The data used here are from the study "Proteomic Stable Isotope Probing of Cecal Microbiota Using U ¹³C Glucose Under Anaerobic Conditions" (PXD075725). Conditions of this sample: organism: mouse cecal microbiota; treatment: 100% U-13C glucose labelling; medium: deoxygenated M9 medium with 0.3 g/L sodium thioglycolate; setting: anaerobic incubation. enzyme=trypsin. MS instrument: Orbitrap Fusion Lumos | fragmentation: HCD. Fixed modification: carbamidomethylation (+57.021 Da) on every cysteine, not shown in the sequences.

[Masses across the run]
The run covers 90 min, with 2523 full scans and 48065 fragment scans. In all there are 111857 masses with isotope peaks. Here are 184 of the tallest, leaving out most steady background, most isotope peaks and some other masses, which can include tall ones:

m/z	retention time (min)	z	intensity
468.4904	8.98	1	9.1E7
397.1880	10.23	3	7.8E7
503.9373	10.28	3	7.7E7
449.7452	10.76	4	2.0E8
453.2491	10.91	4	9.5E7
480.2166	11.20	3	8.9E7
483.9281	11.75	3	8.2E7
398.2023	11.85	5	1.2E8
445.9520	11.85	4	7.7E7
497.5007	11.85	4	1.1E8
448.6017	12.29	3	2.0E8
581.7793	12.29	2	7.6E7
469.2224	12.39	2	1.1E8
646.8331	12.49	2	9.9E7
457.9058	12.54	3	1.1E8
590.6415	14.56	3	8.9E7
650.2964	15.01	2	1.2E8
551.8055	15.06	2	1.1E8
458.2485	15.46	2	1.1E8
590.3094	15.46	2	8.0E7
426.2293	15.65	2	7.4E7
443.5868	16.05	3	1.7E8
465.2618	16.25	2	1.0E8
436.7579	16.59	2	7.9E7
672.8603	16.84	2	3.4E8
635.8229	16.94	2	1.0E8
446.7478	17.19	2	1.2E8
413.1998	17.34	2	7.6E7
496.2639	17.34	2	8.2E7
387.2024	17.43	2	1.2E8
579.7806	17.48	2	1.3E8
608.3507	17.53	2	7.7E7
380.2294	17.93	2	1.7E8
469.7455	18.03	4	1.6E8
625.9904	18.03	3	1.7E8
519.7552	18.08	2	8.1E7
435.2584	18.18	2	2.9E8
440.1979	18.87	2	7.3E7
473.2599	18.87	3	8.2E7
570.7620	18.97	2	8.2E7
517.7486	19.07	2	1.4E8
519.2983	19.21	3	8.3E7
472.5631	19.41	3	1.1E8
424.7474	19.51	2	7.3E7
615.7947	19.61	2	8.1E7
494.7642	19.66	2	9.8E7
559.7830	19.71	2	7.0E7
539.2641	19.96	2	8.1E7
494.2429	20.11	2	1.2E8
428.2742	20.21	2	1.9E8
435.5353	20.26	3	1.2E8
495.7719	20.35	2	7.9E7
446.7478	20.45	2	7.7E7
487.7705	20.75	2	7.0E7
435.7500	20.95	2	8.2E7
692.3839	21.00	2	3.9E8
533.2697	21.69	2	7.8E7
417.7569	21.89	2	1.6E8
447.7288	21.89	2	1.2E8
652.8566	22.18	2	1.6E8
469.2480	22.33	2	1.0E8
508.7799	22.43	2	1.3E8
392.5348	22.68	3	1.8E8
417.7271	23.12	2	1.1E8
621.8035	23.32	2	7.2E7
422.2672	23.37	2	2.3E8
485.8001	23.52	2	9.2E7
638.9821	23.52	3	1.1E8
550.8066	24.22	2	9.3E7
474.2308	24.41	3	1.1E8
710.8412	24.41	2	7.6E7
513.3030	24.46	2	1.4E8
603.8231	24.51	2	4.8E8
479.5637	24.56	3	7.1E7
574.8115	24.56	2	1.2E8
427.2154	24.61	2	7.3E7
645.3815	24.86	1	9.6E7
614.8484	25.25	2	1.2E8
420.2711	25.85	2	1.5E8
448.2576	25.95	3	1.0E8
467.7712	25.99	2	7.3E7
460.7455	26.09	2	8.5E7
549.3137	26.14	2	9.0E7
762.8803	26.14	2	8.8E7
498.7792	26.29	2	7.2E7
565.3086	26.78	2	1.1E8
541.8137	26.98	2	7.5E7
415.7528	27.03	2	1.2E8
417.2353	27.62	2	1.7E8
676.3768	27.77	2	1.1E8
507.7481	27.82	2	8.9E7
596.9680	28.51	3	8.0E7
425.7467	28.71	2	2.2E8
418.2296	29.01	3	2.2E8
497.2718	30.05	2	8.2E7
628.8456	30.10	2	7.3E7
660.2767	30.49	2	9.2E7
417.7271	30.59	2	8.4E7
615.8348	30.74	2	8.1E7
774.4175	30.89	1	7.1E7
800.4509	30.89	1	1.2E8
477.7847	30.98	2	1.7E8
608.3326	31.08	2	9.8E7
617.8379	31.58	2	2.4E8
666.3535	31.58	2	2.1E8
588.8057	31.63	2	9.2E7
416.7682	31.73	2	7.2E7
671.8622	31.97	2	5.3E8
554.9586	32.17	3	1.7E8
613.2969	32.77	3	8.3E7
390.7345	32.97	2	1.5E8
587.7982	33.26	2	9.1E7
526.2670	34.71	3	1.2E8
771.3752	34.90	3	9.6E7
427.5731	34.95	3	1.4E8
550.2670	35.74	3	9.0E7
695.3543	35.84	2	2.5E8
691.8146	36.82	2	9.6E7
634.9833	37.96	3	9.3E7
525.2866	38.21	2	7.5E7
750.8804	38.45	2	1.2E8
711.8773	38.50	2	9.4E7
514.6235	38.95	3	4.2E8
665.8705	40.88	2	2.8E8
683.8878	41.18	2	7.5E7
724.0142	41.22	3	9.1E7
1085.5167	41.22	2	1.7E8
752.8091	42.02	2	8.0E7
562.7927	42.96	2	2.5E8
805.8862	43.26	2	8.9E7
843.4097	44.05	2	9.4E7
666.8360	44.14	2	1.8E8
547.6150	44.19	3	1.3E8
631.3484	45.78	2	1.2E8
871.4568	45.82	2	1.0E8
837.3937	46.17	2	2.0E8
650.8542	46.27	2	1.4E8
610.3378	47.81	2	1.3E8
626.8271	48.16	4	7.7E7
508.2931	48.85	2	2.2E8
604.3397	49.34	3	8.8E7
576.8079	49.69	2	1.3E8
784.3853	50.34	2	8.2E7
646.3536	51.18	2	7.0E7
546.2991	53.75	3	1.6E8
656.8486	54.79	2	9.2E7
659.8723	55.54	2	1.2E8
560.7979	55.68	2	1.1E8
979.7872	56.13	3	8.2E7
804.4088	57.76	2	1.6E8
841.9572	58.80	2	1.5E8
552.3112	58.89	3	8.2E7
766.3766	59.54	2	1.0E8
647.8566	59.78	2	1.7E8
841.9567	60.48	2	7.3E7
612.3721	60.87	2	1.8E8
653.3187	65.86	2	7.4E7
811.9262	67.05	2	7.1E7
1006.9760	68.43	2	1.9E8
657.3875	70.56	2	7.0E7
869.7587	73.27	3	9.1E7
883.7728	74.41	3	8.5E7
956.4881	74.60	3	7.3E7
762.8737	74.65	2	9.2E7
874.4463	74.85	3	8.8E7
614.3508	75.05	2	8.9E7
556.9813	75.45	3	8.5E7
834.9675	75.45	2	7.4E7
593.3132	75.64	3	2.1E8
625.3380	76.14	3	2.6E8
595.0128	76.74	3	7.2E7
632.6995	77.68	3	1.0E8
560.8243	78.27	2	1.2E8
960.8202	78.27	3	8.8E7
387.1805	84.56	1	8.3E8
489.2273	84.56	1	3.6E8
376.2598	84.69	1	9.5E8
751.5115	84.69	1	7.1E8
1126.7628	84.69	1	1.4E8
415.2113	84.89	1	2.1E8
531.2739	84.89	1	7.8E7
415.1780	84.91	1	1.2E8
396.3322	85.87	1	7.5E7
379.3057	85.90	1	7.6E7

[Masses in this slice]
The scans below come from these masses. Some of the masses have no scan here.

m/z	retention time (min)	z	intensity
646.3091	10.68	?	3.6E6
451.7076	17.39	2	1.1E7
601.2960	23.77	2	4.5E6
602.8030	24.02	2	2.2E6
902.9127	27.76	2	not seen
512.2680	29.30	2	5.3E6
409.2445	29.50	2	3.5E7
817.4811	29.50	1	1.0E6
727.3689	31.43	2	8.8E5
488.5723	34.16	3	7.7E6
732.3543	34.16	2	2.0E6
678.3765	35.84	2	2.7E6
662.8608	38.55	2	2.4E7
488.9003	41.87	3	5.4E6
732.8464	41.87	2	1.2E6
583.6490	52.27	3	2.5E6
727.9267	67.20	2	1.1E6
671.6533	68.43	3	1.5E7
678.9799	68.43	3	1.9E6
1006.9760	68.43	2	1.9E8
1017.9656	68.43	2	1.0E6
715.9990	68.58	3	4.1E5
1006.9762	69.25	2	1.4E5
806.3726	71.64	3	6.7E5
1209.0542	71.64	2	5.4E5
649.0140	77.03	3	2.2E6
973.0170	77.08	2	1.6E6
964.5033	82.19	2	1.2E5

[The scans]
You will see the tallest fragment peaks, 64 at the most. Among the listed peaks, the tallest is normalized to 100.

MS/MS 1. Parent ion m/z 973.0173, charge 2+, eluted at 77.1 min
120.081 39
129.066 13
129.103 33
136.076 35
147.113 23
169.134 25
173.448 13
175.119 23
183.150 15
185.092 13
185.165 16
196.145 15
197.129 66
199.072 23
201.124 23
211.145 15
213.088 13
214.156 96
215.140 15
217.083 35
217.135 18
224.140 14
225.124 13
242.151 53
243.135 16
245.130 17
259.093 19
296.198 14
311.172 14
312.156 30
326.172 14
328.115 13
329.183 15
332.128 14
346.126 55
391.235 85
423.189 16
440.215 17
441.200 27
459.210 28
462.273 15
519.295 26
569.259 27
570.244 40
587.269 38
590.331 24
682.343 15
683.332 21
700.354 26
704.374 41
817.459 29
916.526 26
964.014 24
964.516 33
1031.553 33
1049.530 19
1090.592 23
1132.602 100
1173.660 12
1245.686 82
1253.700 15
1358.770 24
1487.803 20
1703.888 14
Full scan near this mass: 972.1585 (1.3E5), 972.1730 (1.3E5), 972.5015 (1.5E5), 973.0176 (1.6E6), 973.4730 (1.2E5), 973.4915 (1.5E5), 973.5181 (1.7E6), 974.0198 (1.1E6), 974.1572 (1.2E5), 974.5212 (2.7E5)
Identified fragments: 147.113 y1, 391.235 y3, 462.273 y4, 519.295 y5, 590.331 y6, 704.374 y7, 817.459 y8, 916.526 y9, 1031.553 y10, 1132.602 y11, 1245.686 y12, 1358.770 y13, 1487.803 y14, 1703.888 y16, 242.151 b2, 329.183 b3, 587.269 b5, 700.354 b6, 129.103 y1-H2O, 224.140 b2-H2O, 225.124 b2-NH3, 311.172 b3-H2O, 312.156 b3-NH3, 440.215 b4-H2O, 441.200 b4-NH3, 569.259 b5-H2O, 570.244 b5-NH3, 682.343 b6-H2O, 683.332 b6-NH3, 214.156 a2, 964.014 precursor-H2O(2+), 964.516 precursor-NH3(2+), 129.066 int(AG), 197.129 int(IT-H2O), 199.072 int(SE-H2O), 201.124 int(IS), 215.140 int(IT), 217.083 int(SE), 217.135 int(PF-CO), 243.135 int(EI), 245.130 int(PF), 259.093 int(EE), 328.115 int(SEE-H2O), 346.126 int(SEE), 459.210 int(ISEE), 120.081 Imm-F
Peptide call: QISEEIITDVINAGAPFK
Chance of being right: 99%

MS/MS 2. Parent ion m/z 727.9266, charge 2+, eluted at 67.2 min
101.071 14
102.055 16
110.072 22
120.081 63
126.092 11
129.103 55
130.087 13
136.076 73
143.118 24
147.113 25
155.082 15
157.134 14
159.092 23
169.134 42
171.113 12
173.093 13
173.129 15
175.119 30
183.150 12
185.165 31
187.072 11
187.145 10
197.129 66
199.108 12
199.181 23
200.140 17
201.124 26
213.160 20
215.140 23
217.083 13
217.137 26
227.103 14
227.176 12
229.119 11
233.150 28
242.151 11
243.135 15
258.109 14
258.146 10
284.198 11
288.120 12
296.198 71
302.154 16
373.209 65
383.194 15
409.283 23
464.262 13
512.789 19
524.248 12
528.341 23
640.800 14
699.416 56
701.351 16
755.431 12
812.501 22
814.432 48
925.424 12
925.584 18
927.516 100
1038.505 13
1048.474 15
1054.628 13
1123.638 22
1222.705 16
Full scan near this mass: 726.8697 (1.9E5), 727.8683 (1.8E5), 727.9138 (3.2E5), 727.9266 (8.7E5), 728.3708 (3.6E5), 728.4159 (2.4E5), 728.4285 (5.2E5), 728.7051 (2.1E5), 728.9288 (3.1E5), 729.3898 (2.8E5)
Identified fragments: 233.150 y2, 528.341 y5, 173.093 b2, 288.120 b3, 701.351 b7, 814.432 b8, 927.516 b9, 464.262 b9(2+), 512.789 b10(2+), 1123.638 b11, 1222.705 b12, 102.055 y1-H2O, 215.140 y2-H2O, 155.082 b2-H2O, 296.198 int(PVV), 409.283 int(IPVV)
Peptide call: TADKGDLIIPVVIT
Chance of being right: 99%

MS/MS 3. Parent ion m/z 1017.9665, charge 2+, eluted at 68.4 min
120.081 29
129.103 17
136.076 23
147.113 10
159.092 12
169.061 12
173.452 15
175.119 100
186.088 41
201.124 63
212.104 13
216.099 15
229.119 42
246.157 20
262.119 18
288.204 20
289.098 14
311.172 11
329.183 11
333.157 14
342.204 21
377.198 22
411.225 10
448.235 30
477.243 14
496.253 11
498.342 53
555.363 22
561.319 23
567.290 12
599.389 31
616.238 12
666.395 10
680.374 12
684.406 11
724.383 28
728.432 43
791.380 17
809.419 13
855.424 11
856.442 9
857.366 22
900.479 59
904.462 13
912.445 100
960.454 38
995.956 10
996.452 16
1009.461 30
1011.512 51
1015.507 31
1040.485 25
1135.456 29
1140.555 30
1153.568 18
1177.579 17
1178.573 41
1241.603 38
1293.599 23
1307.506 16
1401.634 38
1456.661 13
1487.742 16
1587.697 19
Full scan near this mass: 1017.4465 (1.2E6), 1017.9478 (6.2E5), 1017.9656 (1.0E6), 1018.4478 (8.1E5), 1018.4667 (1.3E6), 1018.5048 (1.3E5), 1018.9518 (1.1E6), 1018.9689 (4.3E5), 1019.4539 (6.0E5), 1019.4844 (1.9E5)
Identified fragments: none made
Peptide call: not identified

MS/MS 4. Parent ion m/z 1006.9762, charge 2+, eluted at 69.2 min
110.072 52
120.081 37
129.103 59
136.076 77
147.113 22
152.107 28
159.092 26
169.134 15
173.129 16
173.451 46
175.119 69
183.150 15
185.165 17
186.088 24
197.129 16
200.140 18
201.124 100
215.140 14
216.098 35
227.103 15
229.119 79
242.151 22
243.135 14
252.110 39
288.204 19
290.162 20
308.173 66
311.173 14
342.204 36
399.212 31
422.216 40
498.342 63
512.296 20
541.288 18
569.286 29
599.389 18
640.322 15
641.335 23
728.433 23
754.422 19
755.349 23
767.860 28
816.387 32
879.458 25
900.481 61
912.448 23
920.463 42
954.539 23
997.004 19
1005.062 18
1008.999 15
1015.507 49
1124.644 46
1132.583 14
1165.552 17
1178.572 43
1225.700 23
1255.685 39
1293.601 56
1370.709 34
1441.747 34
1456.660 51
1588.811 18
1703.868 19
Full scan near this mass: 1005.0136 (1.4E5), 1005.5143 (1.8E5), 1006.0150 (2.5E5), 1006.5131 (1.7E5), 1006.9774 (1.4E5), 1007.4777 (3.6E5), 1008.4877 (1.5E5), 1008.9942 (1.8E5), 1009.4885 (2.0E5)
Identified fragments: 175.119 y1, 288.204 y2, 498.342 y4, 599.389 y5, 728.433 y6, 900.481 y8, 1015.507 y9, 1178.572 y10, 1293.601 y11, 1456.660 y12, 229.119 b2, 342.204 b3, 201.124 a2, 136.076 Imm-Y
Peptide call: DLLSQYDYDGDETPIIR
Chance of being right: 99%
Further peaks fit a co-eluting peptide: AVHNFADMGLSILEISHR, charge 2, m/z 1005.51; its peaks: 308.173 b3, 399.212 y3, 422.216 b4, 512.296 y4, 569.286 b5, 640.322 b6, 641.335 y5, 754.422 y6, 755.349 b7, 954.539 y8, 1124.644 y10, 1255.685 y11, 1370.709 y12, 1441.747 y13, 1588.811 y14

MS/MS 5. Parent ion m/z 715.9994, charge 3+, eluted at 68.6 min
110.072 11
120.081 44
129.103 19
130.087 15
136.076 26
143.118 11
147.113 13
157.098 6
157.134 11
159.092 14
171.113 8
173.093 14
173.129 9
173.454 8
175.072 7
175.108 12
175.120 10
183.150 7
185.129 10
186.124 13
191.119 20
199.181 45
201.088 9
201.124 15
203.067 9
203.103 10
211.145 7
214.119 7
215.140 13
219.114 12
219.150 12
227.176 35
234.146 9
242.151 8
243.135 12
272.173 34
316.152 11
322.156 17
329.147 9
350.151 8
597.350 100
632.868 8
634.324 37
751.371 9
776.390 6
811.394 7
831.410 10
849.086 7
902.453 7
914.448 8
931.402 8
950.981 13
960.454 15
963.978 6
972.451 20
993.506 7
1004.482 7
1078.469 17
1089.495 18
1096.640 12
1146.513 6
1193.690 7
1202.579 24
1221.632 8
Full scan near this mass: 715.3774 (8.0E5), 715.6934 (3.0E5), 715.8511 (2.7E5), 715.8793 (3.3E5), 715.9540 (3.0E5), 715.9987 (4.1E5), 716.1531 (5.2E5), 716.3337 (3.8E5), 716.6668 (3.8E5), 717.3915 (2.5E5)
Identified fragments: 147.113 y1, 751.371 y7, 972.451 y17(2+), 203.103 b2, 129.103 y1-H2O, 130.087 y1-NH3, 186.124 y2-H2O, 316.152 y3-NH3, 175.108 a2, 110.072 Imm-H, 120.081 Imm-F, 136.076 Imm-Y
Peptide call: TTPTSMHSFYELSSLMEGK
Chance of being right: 60%
Further peaks fit a co-eluting peptide: ILLEETAMYFAK, charge 2, m/z 714.88; its peaks: 227.176 b2, 831.410 y7, 960.454 y8, 1089.495 y9, 1202.579 y10

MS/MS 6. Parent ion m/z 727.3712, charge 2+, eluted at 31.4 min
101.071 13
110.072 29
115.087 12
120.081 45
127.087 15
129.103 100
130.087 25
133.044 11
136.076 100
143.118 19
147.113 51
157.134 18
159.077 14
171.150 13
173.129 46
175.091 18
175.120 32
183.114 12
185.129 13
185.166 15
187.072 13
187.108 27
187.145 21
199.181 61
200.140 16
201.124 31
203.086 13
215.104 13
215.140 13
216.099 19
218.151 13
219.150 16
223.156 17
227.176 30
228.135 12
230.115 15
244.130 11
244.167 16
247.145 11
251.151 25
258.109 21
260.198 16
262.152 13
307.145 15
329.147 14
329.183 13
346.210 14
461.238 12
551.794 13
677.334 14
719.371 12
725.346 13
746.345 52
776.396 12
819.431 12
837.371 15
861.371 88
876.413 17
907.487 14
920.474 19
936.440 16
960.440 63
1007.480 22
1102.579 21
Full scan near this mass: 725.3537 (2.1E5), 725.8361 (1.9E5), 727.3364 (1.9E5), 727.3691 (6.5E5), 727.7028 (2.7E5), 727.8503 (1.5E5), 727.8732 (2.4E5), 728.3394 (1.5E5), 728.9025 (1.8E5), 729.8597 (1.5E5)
Identified fragments: 147.113 y1, 260.198 y2, 907.487 y9, 203.086 b2, 960.440 b10, 129.103 y1-H2O, 130.087 y1-NH3, 819.431 y8-NH3, 175.091 a2, 329.183 int(KAE), 136.076 Imm-Y
Peptide call: AMTDKAEAAAAYIK
Chance of being right: 65%

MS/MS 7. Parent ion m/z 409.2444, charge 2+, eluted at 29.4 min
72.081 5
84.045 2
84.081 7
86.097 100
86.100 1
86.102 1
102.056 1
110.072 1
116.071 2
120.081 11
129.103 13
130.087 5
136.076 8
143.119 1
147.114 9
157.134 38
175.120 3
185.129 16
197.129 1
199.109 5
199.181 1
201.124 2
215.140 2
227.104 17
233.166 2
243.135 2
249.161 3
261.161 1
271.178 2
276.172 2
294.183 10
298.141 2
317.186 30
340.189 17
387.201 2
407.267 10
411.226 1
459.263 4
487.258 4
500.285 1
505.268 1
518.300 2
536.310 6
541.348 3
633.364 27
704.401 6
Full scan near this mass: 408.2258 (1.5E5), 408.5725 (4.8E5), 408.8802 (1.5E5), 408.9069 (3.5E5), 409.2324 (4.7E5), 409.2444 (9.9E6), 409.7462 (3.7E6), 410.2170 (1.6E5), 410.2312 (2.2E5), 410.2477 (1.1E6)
Identified fragments: 147.114 y1, 294.183 y2, 407.267 y3, 536.310 y4, 633.364 y5, 317.186 y5(2+), 704.401 y6, 185.129 b2, 411.226 b4, 129.103 y1-H2O, 130.087 y1-NH3, 276.172 y2-H2O, 518.300 y4-H2O, 157.134 a2, 199.109 int(PE-CO), 215.140 int(EL-CO), 227.104 int(PE), 233.166 int(LF-CO), 243.135 int(EL), 261.161 int(LF), 298.141 int(APE), 340.189 int(PEL), 487.258 int(PELF), 84.045 Imm-E-H2O, 84.081 Imm-K-NH3, 86.097 Imm-L/I, 102.056 Imm-E, 120.081 Imm-F
Peptide call: IAPELFK
Chance of being right: 95%

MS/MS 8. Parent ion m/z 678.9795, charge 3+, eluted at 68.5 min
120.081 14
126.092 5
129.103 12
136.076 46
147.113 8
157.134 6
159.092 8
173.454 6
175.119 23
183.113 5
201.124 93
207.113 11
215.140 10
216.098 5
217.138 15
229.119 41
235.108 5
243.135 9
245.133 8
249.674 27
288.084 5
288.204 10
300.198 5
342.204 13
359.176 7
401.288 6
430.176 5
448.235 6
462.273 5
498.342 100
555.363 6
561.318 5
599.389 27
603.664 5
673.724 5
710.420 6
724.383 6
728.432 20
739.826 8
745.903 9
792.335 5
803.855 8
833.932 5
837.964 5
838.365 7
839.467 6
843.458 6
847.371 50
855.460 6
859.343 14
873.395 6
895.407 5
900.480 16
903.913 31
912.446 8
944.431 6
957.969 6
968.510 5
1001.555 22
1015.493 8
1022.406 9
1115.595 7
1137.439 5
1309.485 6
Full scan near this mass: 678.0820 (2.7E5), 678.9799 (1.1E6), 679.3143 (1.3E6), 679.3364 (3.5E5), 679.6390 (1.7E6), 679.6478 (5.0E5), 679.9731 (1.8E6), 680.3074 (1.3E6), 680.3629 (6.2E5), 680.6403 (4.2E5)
Relative to scan 4, this peptide measures about 21.98 Da heavier. Recurring here: scan 4's b2, b3, y1, y2, y4, y5, y6 and y8.
Identified fragments: 175.119 y1, 288.204 y2, 401.288 y3, 498.342 y4, 249.674 y4(2+), 599.389 y5, 300.198 y5(2+), 728.432 y6, 843.458 y7, 900.480 y8, 739.826 y12(2+), 803.855 y13(2+), 847.371 y14(2+), 903.913 y15(2+), 229.119 b2, 342.204 b3, 710.420 y6-H2O, 838.365 y14-H2O(2+), 895.407 y15-NH3(2+), 201.124 a2, 216.098 int(SQ), 288.084 int(DGD), 136.076 Imm-Y
Peptide call: DLLSQYDYDGDETPIIR with a sodium ion in place of a proton (+21.982 Da) (unlocalised)
Chance of being right: 90%

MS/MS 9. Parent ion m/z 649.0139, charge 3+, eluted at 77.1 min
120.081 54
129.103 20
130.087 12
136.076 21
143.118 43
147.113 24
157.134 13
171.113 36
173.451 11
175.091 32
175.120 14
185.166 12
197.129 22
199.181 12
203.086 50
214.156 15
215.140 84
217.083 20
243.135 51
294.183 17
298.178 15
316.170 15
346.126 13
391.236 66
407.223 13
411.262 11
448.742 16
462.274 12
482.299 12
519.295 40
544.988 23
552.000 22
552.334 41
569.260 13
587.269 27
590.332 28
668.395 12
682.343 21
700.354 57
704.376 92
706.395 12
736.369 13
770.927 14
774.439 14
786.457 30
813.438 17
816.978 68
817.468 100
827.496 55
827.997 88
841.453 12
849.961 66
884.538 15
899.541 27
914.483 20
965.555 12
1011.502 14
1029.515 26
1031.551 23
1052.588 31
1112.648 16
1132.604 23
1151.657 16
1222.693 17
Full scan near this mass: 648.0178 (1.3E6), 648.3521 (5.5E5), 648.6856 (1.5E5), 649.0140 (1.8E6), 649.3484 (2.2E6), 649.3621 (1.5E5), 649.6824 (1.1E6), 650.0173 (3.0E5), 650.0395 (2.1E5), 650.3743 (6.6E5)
The same neutral mass as scan 1, at another charge and at about the same time. Shared peaks include scan 1's y3, y4, y5, y6, y7, y8, y10 and y11.
Identified fragments: 147.113 y1, 294.183 y2, 391.236 y3, 462.274 y4, 519.295 y5, 590.332 y6, 704.376 y7, 817.468 y8, 1031.551 y10, 1132.604 y11, 587.269 b5, 700.354 b6, 813.438 b7, 914.483 b8, 1029.515 b9, 129.103 y1-H2O, 130.087 y1-NH3, 569.260 b5-H2O, 682.343 b6-H2O, 1011.502 b9-H2O, 214.156 a2, 346.126 int(SEE), 120.081 Imm-F
Peptide call: QISEEIITDVINAGAPFK
Chance of being right: 99%

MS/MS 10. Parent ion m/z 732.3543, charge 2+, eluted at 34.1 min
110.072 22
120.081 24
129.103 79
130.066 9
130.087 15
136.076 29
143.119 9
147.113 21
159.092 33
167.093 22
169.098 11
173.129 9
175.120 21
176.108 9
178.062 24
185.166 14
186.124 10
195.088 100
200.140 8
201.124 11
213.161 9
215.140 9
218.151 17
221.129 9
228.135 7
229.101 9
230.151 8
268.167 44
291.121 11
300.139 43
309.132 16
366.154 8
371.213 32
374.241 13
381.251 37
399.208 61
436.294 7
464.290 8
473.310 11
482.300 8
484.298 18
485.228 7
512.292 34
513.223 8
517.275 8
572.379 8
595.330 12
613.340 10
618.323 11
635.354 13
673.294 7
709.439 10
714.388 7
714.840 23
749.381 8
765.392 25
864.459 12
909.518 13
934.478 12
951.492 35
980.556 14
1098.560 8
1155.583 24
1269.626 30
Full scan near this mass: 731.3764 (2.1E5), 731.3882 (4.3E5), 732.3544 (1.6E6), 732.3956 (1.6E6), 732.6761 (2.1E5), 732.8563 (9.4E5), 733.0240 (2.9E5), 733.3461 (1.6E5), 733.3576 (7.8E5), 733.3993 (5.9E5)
Identified fragments: 175.120 y1, 517.275 y5, 618.323 y6, 765.392 y7, 864.459 y8, 951.492 y9, 1098.560 y10, 1155.583 y11, 1269.626 y12, 195.088 b2, 309.132 b3, 366.154 b4, 513.223 b5, 291.121 b3-H2O, 167.093 a2, 485.228 a5, 110.072 Imm-H, 120.081 Imm-F
Peptide call: GHNGFSVFTGVGER
Chance of being right: 99%

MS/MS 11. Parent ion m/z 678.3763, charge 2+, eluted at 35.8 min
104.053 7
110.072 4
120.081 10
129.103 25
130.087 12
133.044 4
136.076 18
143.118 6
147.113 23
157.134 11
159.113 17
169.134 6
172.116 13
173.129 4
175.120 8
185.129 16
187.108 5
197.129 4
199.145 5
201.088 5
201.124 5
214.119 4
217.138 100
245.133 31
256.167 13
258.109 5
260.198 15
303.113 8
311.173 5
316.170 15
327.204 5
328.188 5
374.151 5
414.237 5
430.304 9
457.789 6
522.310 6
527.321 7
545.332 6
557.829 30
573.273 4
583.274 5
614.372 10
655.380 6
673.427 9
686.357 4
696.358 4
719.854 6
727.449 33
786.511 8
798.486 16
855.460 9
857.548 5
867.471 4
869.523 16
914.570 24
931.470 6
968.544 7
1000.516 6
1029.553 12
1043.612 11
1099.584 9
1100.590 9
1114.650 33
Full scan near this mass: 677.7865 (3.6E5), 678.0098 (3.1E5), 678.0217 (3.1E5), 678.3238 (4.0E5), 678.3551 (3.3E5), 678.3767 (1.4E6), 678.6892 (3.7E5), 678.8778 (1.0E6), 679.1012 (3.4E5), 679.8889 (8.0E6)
Identified fragments: none made
Peptide call: unassigned

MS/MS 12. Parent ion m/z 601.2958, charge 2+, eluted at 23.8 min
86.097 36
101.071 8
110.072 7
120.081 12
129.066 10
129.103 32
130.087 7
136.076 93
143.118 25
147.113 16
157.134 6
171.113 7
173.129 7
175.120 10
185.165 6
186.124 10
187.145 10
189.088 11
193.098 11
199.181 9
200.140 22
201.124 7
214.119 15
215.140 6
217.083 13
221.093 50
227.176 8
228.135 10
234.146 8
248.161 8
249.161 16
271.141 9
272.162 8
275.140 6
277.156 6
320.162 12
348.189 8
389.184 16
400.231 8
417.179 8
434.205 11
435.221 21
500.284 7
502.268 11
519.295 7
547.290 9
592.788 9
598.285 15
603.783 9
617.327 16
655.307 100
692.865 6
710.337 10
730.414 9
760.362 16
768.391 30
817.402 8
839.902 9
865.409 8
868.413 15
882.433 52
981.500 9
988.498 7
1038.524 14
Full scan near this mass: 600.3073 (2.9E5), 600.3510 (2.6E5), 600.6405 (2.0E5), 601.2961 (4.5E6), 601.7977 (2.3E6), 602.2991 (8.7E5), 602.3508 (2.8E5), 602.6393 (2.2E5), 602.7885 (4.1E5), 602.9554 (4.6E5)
Identified fragments: 147.113 y1, 234.146 y2, 348.189 y3, 435.221 y4, 598.285 y5, 655.307 y6, 768.391 y7, 882.433 y8, 981.500 y9, 1038.524 y10, 221.093 b2, 320.162 b3, 434.205 b4, 547.290 b5, 129.103 y1-H2O, 130.087 y1-NH3, 865.409 y8-NH3, 417.179 b4-NH3, 193.098 a2, 519.295 a5, 592.788 precursor-NH3(2+), 143.118 int(LG-CO), 171.113 int(LG), 186.124 int(VN-CO), 200.140 int(NL-CO), 214.119 int(VN), 228.135 int(NL), 271.141 int(GVN), 86.097 Imm-L/I, 136.076 Imm-Y
Peptide call: YGVNLGYSNSK
Chance of being right: 99%

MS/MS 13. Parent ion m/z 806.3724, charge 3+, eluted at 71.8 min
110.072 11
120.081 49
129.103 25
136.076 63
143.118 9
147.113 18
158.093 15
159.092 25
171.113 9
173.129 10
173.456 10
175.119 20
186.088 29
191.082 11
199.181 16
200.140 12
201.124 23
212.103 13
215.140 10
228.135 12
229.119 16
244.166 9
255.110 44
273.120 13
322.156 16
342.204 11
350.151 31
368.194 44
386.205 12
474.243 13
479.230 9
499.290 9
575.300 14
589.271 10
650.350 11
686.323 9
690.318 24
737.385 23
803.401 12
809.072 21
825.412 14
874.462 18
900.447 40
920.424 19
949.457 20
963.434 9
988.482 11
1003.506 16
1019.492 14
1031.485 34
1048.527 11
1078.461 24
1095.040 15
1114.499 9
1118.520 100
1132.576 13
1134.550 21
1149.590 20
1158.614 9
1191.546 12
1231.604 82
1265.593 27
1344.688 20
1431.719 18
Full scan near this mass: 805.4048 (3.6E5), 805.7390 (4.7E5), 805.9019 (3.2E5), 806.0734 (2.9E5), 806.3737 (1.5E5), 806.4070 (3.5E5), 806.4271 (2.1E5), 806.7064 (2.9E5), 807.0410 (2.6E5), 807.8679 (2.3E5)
Identified fragments: 175.119 y1, 474.243 y4, 589.271 y5, 690.318 y6, 803.401 y7, 963.434 y8, 1078.461 y9, 1191.546 y10, 158.093 y1-NH3, 1118.520 y22-H2O(2+), 342.204 int(IID), 120.081 Imm-F, 136.076 Imm-Y
Peptide call: YEGFGSGGGSTIIIDCLTDNANR
Chance of being right: 90%

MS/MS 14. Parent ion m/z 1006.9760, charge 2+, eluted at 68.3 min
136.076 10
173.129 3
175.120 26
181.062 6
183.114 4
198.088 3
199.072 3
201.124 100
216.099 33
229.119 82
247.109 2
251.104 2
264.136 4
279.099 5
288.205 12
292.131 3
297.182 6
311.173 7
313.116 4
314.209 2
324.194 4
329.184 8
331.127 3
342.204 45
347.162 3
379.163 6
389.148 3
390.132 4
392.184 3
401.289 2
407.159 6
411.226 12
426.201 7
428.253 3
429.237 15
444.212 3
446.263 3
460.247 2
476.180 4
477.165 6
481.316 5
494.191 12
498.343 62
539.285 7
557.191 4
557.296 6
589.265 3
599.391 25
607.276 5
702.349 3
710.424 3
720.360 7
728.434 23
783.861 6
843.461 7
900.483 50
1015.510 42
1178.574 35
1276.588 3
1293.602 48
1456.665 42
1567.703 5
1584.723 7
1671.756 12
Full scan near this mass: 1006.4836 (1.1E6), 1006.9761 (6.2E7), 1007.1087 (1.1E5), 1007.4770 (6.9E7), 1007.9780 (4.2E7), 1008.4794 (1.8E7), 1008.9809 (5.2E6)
The same precursor as scan 4. Recurring here: that scan's y4, y5, y6, y8, y9, y10, y11 and y12.
Identified fragments: 175.120 y1, 288.205 y2, 401.289 y3, 498.343 y4, 599.391 y5, 728.434 y6, 843.461 y7, 900.483 y8, 1015.510 y9, 1178.574 y10, 1293.602 y11, 1456.665 y12, 1584.723 y13, 1671.756 y14, 229.119 b2, 342.204 b3, 429.237 b4, 557.296 b5, 720.360 b6, 481.316 y4-NH3, 710.424 y6-H2O, 1567.703 y13-NH3, 783.861 y13-H2O(2+), 324.194 b3-H2O, 411.226 b4-H2O, 539.285 b5-H2O, 702.349 b6-H2O, 201.124 a2, 314.209 a3, 198.088 int(SQ-H2O), 216.099 int(SQ), 251.104 int(YD-CO), 264.136 int(QY-CO), 279.099 int(YD), 292.131 int(QY), 311.173 int(LSQ-H2O), 329.184 int(LSQ), 379.163 int(SQY), 407.159 int(QYD), 494.191 int(SQYD), 557.191 int(YDYD), 136.076 Imm-Y
Peptide call: DLLSQYDYDGDETPIIR
Chance of being right: 99%

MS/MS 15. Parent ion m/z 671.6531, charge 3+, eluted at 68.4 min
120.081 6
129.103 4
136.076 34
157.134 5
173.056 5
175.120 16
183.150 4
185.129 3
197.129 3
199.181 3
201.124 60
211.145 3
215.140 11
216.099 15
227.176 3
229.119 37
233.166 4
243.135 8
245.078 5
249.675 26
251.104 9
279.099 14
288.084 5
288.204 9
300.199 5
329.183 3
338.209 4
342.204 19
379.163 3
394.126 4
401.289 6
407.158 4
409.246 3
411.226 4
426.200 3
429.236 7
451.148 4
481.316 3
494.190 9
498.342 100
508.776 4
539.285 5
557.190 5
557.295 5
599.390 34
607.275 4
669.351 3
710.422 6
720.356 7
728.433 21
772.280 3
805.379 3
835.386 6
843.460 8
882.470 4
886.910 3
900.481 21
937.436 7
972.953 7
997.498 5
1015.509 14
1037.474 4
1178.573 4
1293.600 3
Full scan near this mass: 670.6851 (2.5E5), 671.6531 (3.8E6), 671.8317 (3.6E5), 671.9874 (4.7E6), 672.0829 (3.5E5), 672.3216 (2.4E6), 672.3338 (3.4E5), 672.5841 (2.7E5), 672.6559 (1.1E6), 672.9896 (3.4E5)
The same neutral mass as scan 14, in a different charge state and at about the same time. The peaks in common include that scan's y4, y5, y6, y7, y8, y9, y10 and y11.
Identified fragments: 175.120 y1, 288.204 y2, 401.289 y3, 498.342 y4, 249.675 y4(2+), 599.390 y5, 300.199 y5(2+), 728.433 y6, 843.460 y7, 900.481 y8, 1015.509 y9, 1178.573 y10, 1293.600 y11, 229.119 b2, 342.204 b3, 429.236 b4, 557.295 b5, 720.356 b6, 835.386 b7, 481.316 y4-NH3, 710.422 y6-H2O, 882.470 y8-H2O, 997.498 y9-H2O, 411.226 b4-H2O, 539.285 b5-H2O, 201.124 a2, 173.056 int(DG), 183.150 int(PI-CO), 199.181 int(LL-CO), 211.145 int(PI), 216.099 int(SQ), 227.176 int(LL), 245.078 int(DE), 251.104 int(YD-CO), 279.099 int(YD), 288.084 int(DGD), 329.183 int(LSQ), 379.163 int(SQY), 394.126 int(DYD), 407.158 int(QYD), 451.148 int(DYDG), 494.190 int(SQYD), 557.190 int(YDYD), 136.076 Imm-Y
Peptide call: DLLSQYDYDGDETPIIR
Chance of being right: 99%

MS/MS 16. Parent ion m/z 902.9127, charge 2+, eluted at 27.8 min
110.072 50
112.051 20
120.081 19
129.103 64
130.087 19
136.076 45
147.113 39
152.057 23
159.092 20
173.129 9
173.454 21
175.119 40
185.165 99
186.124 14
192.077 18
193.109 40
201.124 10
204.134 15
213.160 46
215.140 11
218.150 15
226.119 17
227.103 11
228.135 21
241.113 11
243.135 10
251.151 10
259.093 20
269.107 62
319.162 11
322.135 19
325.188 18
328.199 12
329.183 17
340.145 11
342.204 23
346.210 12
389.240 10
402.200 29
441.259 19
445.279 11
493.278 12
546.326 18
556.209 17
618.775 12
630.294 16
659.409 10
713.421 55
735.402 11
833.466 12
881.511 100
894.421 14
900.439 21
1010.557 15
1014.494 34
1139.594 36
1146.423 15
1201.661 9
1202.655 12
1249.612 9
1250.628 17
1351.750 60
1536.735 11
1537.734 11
Identified fragments: 147.113 y1, 218.150 y2, 346.210 y3, 445.279 y4, 546.326 y5, 659.409 y6, 1249.612 y11, 1536.735 y14, 269.107 b2, 340.145 b3, 1146.423 b10, 129.103 y1-H2O, 130.087 y1-NH3, 201.124 y2-NH3, 328.199 y3-H2O, 329.183 y3-NH3, 322.135 b3-H2O, 241.113 a2, 110.072 Imm-H, 1537.734 y14 M+1
Peptide call: HMASESCIDDITVQAK
Chance of being right: 99%

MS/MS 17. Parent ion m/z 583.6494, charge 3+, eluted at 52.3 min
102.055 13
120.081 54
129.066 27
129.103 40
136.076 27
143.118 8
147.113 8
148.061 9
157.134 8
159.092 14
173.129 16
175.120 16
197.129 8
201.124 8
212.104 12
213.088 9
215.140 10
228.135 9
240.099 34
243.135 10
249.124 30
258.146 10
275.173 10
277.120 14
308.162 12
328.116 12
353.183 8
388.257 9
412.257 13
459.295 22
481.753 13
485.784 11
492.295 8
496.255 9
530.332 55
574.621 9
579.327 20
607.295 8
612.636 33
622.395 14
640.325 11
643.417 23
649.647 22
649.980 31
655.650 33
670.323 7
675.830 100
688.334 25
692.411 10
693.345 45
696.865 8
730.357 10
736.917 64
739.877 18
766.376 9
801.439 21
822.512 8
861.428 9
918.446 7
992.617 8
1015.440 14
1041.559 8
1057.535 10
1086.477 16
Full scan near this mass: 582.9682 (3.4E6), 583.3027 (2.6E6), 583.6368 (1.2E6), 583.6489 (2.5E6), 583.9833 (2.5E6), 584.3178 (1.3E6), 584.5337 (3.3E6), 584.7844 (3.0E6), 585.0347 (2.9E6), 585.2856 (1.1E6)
Identified fragments: 175.120 y1, 492.295 y4, 579.327 y5, 692.411 y6, 736.917 y13(2+), 801.439 y14(2+), 277.120 b2, 1057.535 b9, 249.124 a2, 102.055 Imm-E, 120.081 Imm-F
Peptide call: FESLRPTPELSFAVR
Chance of being right: 90%

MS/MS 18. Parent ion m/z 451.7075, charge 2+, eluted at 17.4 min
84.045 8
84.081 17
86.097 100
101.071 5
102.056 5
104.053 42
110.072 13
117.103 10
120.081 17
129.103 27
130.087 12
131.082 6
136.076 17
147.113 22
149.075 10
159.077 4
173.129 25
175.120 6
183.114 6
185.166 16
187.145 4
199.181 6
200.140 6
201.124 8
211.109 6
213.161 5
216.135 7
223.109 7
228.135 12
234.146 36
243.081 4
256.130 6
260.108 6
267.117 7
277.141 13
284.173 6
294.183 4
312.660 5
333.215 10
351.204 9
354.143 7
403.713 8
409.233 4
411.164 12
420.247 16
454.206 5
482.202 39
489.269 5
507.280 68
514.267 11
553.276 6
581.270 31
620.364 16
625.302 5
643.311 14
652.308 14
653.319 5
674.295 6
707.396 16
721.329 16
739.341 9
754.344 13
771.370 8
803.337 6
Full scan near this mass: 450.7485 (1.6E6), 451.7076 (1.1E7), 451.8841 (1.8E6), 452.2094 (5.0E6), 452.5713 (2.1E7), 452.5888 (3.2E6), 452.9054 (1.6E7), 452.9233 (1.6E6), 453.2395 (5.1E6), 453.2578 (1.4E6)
Identified fragments: 147.113 y1, 294.183 y2, 351.204 y3, 514.267 y4, 643.311 y5, 771.370 y6, 260.108 b2, 129.103 y1-H2O, 130.087 y1-NH3, 625.302 y5-H2O, 754.344 y6-NH3, 243.081 b2-NH3, 84.045 Imm-E-H2O, 84.081 Imm-K-NH3, 101.071 Imm-Q, 102.056 Imm-E, 104.053 Imm-M, 120.081 Imm-F, 136.076 Imm-Y
Peptide call: MQEYGFK
Chance of being right: 95%

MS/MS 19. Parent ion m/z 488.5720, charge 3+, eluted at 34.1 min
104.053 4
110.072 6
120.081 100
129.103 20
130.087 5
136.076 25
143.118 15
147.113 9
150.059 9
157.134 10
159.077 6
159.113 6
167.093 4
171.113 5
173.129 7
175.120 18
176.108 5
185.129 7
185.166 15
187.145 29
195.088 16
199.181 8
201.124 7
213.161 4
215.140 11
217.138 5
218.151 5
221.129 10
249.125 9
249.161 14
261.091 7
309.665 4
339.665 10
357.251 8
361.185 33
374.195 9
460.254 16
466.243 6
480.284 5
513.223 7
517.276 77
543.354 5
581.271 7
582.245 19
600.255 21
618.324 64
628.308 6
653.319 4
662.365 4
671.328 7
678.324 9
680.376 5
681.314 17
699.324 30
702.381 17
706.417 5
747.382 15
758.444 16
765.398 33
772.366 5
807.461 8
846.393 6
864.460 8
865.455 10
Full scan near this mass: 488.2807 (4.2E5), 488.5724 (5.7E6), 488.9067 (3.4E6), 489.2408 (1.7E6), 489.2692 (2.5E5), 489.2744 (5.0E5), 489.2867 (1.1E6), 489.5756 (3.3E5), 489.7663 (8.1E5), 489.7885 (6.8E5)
Same neutral mass as scan 10, in a different charge state and at about the same time. The peaks in common include that scan's b2, b5, y1, y5, y6, y7 and y8.
Identified fragments: 175.120 y1, 361.185 y3, 460.254 y4, 517.276 y5, 618.324 y6, 309.665 y6(2+), 765.398 y7, 864.460 y8, 195.088 b2, 513.223 b5, 600.255 b6, 699.324 b7, 846.393 b8, 747.382 y7-H2O, 374.195 y7-H2O(2+), 582.245 b6-H2O, 681.314 b7-H2O, 167.093 a2, 671.328 a7, 159.077 int(TG), 221.129 int(FT-CO), 249.125 int(FT), 110.072 Imm-H, 120.081 Imm-F
Peptide call: GHNGFSVFTGVGER
Chance of being right: 99%
Further peaks fit a co-eluting peptide: GLTYSVPLK, charge 2, m/z 489.29; its peaks: 147.113 y1, 171.113 b2, 357.251 y3, 543.354 y5, 706.417 y6, 807.461 y7

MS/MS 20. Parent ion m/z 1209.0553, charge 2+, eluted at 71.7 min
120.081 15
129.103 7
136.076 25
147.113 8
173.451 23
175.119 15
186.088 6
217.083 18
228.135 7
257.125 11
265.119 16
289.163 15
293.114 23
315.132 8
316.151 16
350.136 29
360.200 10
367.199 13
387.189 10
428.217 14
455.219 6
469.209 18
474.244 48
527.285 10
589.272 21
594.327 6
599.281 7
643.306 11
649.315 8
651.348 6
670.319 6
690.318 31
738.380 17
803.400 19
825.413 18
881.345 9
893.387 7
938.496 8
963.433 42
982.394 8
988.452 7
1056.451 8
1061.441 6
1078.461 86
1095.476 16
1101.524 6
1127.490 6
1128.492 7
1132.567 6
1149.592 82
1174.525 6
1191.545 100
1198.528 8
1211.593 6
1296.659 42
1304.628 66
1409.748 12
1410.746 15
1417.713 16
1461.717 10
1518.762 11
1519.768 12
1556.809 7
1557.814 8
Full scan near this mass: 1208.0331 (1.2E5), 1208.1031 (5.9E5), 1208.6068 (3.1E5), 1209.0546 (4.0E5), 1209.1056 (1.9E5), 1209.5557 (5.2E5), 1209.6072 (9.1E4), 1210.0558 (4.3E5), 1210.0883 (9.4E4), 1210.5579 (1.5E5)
The same neutral mass as scan 13, at another charge and at about the same time. Recurring here: scan 13's y1, y4, y5, y6, y7, y8, y9 and y10.
Identified fragments: 175.119 y1, 289.163 y2, 360.200 y3, 474.244 y4, 589.272 y5, 690.318 y6, 803.400 y7, 963.433 y8, 1078.461 y9, 1191.545 y10, 1304.628 y11, 1417.713 y12, 1518.762 y13, 293.114 b2, 350.136 b3, 1061.441 y9-NH3, 1174.525 y10-NH3, 881.345 b10-H2O, 982.394 b11-H2O, 1095.476 b12-H2O, 265.119 a2, 186.088 int(NA), 120.081 Imm-F, 136.076 Imm-Y, 1519.768 y13 M+1
Peptide call: YEGFGSGGGSTIIIDCLTDNANR
Chance of being right: 99%
Further peaks fit a co-eluting peptide: SEVAGQANTFIFPNLSSGNIGYK, charge 2, m/z 1207.60; its peaks: 147.113 y1, 217.083 b2, 316.151 b3, 367.199 y3, 387.189 b4, 594.327 y5, 643.306 b7, 651.348 y6, 738.380 y7, 825.413 y8, 938.496 y9, 1149.592 y11, 1296.659 y12, 1409.748 y13, 1556.809 y14

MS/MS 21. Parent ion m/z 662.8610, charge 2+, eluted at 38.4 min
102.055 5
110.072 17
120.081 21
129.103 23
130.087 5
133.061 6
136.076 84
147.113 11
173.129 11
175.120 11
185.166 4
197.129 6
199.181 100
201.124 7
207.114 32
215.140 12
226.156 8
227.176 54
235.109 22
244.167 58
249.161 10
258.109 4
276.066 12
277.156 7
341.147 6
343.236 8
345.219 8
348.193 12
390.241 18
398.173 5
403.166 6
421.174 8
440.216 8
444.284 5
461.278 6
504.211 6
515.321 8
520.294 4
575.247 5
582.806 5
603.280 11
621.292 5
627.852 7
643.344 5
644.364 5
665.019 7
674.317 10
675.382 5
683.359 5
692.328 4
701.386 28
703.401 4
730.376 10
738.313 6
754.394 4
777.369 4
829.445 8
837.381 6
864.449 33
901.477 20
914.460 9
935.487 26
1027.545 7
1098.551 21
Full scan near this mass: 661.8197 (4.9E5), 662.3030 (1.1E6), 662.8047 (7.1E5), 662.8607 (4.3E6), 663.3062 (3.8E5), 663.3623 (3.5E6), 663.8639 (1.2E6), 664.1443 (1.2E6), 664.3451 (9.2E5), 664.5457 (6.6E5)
Identified fragments: 147.113 y1, 244.167 y2, 343.236 y3, 444.284 y4, 515.321 y5, 644.364 y6, 701.386 y7, 864.449 y8, 935.487 y9, 1098.551 y10, 227.176 b2, 390.241 b3, 461.278 b4, 129.103 y1-H2O, 130.087 y1-NH3, 226.156 y2-H2O, 199.181 a2, 173.129 int(TV-CO), 197.129 int(VP), 201.124 int(TV), 207.114 int(YA-CO), 235.109 int(YA), 249.161 int(LY-CO), 258.109 int(GEA), 277.156 int(LY), 348.193 int(LYA), 398.173 int(YAY), 421.174 int(AYGE), 102.055 Imm-E, 136.076 Imm-Y
Peptide call: LLYAYGEATVPK
Chance of being right: 99%

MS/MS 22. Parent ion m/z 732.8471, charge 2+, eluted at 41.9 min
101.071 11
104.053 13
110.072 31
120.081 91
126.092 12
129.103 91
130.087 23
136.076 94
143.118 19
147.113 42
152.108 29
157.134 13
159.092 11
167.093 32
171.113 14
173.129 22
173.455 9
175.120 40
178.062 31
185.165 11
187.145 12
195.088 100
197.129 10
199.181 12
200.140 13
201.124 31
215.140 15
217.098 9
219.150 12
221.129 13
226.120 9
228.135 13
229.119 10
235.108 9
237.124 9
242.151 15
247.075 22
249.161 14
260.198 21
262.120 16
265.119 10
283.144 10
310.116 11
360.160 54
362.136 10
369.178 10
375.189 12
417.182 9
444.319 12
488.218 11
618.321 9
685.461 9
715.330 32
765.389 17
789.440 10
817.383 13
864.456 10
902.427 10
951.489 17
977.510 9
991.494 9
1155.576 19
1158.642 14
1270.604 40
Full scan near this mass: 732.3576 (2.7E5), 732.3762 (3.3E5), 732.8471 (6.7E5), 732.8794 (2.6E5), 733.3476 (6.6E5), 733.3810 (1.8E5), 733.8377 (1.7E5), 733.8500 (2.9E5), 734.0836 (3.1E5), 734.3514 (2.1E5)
Against scan 19, this peptide measures about 0.99 Da heavier. Recurring here: scan 19's b2, y1, y6, y7 and y8.
Identified fragments: 175.120 y1, 618.321 y6, 765.389 y7, 864.456 y8, 951.489 y9, 1155.576 y11, 1270.604 y12, 195.088 b2, 310.116 b3, 167.093 a2, 110.072 Imm-H, 120.081 Imm-F
Peptide call: GHN(+0.98)GFSVFTGVGER
Chance of being right: 99%

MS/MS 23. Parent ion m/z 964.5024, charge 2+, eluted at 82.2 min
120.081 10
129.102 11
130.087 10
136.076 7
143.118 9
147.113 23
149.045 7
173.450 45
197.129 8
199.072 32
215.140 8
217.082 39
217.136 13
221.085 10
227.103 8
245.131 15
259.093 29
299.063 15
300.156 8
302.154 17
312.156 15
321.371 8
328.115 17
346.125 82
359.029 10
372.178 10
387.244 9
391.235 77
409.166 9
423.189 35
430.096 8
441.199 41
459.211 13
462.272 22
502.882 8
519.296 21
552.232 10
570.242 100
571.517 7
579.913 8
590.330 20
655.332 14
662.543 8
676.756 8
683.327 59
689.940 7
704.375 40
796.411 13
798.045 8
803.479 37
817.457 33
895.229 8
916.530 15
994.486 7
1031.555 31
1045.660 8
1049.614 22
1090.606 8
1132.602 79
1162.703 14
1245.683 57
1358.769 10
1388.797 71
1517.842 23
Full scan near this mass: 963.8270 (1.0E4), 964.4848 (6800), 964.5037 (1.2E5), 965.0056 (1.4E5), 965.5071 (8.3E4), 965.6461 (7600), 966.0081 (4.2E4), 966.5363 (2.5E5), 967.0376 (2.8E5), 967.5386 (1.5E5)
Relative to scan 9, the neutral mass is about 17.03 Da lighter. Shared peaks include scan 9's y3, y4, y5, y6, y7, y8, y10 and y11. Moved by the same mass: that scan's b5 to 570.242, b6 to 683.327, b7 to 796.411.
Identified fragments: 147.113 y1, 391.235 y3, 462.272 y4, 519.296 y5, 590.330 y6, 704.375 y7, 817.457 y8, 916.530 y9, 1031.555 y10, 1132.602 y11, 1245.683 y12, 1358.769 y13, 312.156 b3, 441.199 b4, 570.242 b5, 683.327 b6, 796.411 b7, 129.102 y1-H2O, 130.087 y1-NH3, 423.189 b4-H2O, 552.232 b5-H2O, 197.129 a2, 655.332 a6, 199.072 int(SE-H2O), 215.140 int(IT), 217.082 int(SE), 217.136 int(PF-CO), 245.131 int(PF), 259.093 int(EE), 328.115 int(SEE-H2O), 346.125 int(SEE), 372.178 int(EEI), 459.211 int(ISEE), 120.081 Imm-F
Peptide call: (-17.03)-QISEEIITDVINAGAPFK
Chance of being right: 99%

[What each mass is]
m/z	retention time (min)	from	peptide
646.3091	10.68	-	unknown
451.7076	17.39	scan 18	MQEYGFK
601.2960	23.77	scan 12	YGVNLGYSNSK
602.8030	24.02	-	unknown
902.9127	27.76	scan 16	HMASESCIDDITVQAK
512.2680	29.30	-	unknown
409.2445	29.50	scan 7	IAPELFK
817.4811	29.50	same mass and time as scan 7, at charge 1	IAPELFK
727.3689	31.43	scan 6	AMTDKAEAAAAYIK (uncertain)
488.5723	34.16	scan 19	GHNGFSVFTGVGER
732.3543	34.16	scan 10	GHNGFSVFTGVGER
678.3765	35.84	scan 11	unknown
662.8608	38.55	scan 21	LLYAYGEATVPK
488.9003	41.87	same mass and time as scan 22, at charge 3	GHN(+0.98)GFSVFTGVGER
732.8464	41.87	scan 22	GHN(+0.98)GFSVFTGVGER
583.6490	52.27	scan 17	FESLRPTPELSFAVR
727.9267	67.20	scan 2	TADKGDLIIPVVIT
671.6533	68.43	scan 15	DLLSQYDYDGDETPIIR
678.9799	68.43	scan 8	DLLSQYDYDGDETPIIR, carrying a sodium ion in place of a proton (+21.982 Da) at an undetermined site
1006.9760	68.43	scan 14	DLLSQYDYDGDETPIIR
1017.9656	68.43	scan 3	unknown
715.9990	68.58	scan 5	TTPTSMHSFYELSSLMEGK (uncertain)
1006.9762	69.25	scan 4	DLLSQYDYDGDETPIIR
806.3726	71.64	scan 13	YEGFGSGGGSTIIIDCLTDNANR
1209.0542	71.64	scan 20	YEGFGSGGGSTIIIDCLTDNANR
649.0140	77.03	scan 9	QISEEIITDVINAGAPFK
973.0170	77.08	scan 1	QISEEIITDVINAGAPFK
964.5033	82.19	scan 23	(-17.03)-QISEEIITDVINAGAPFK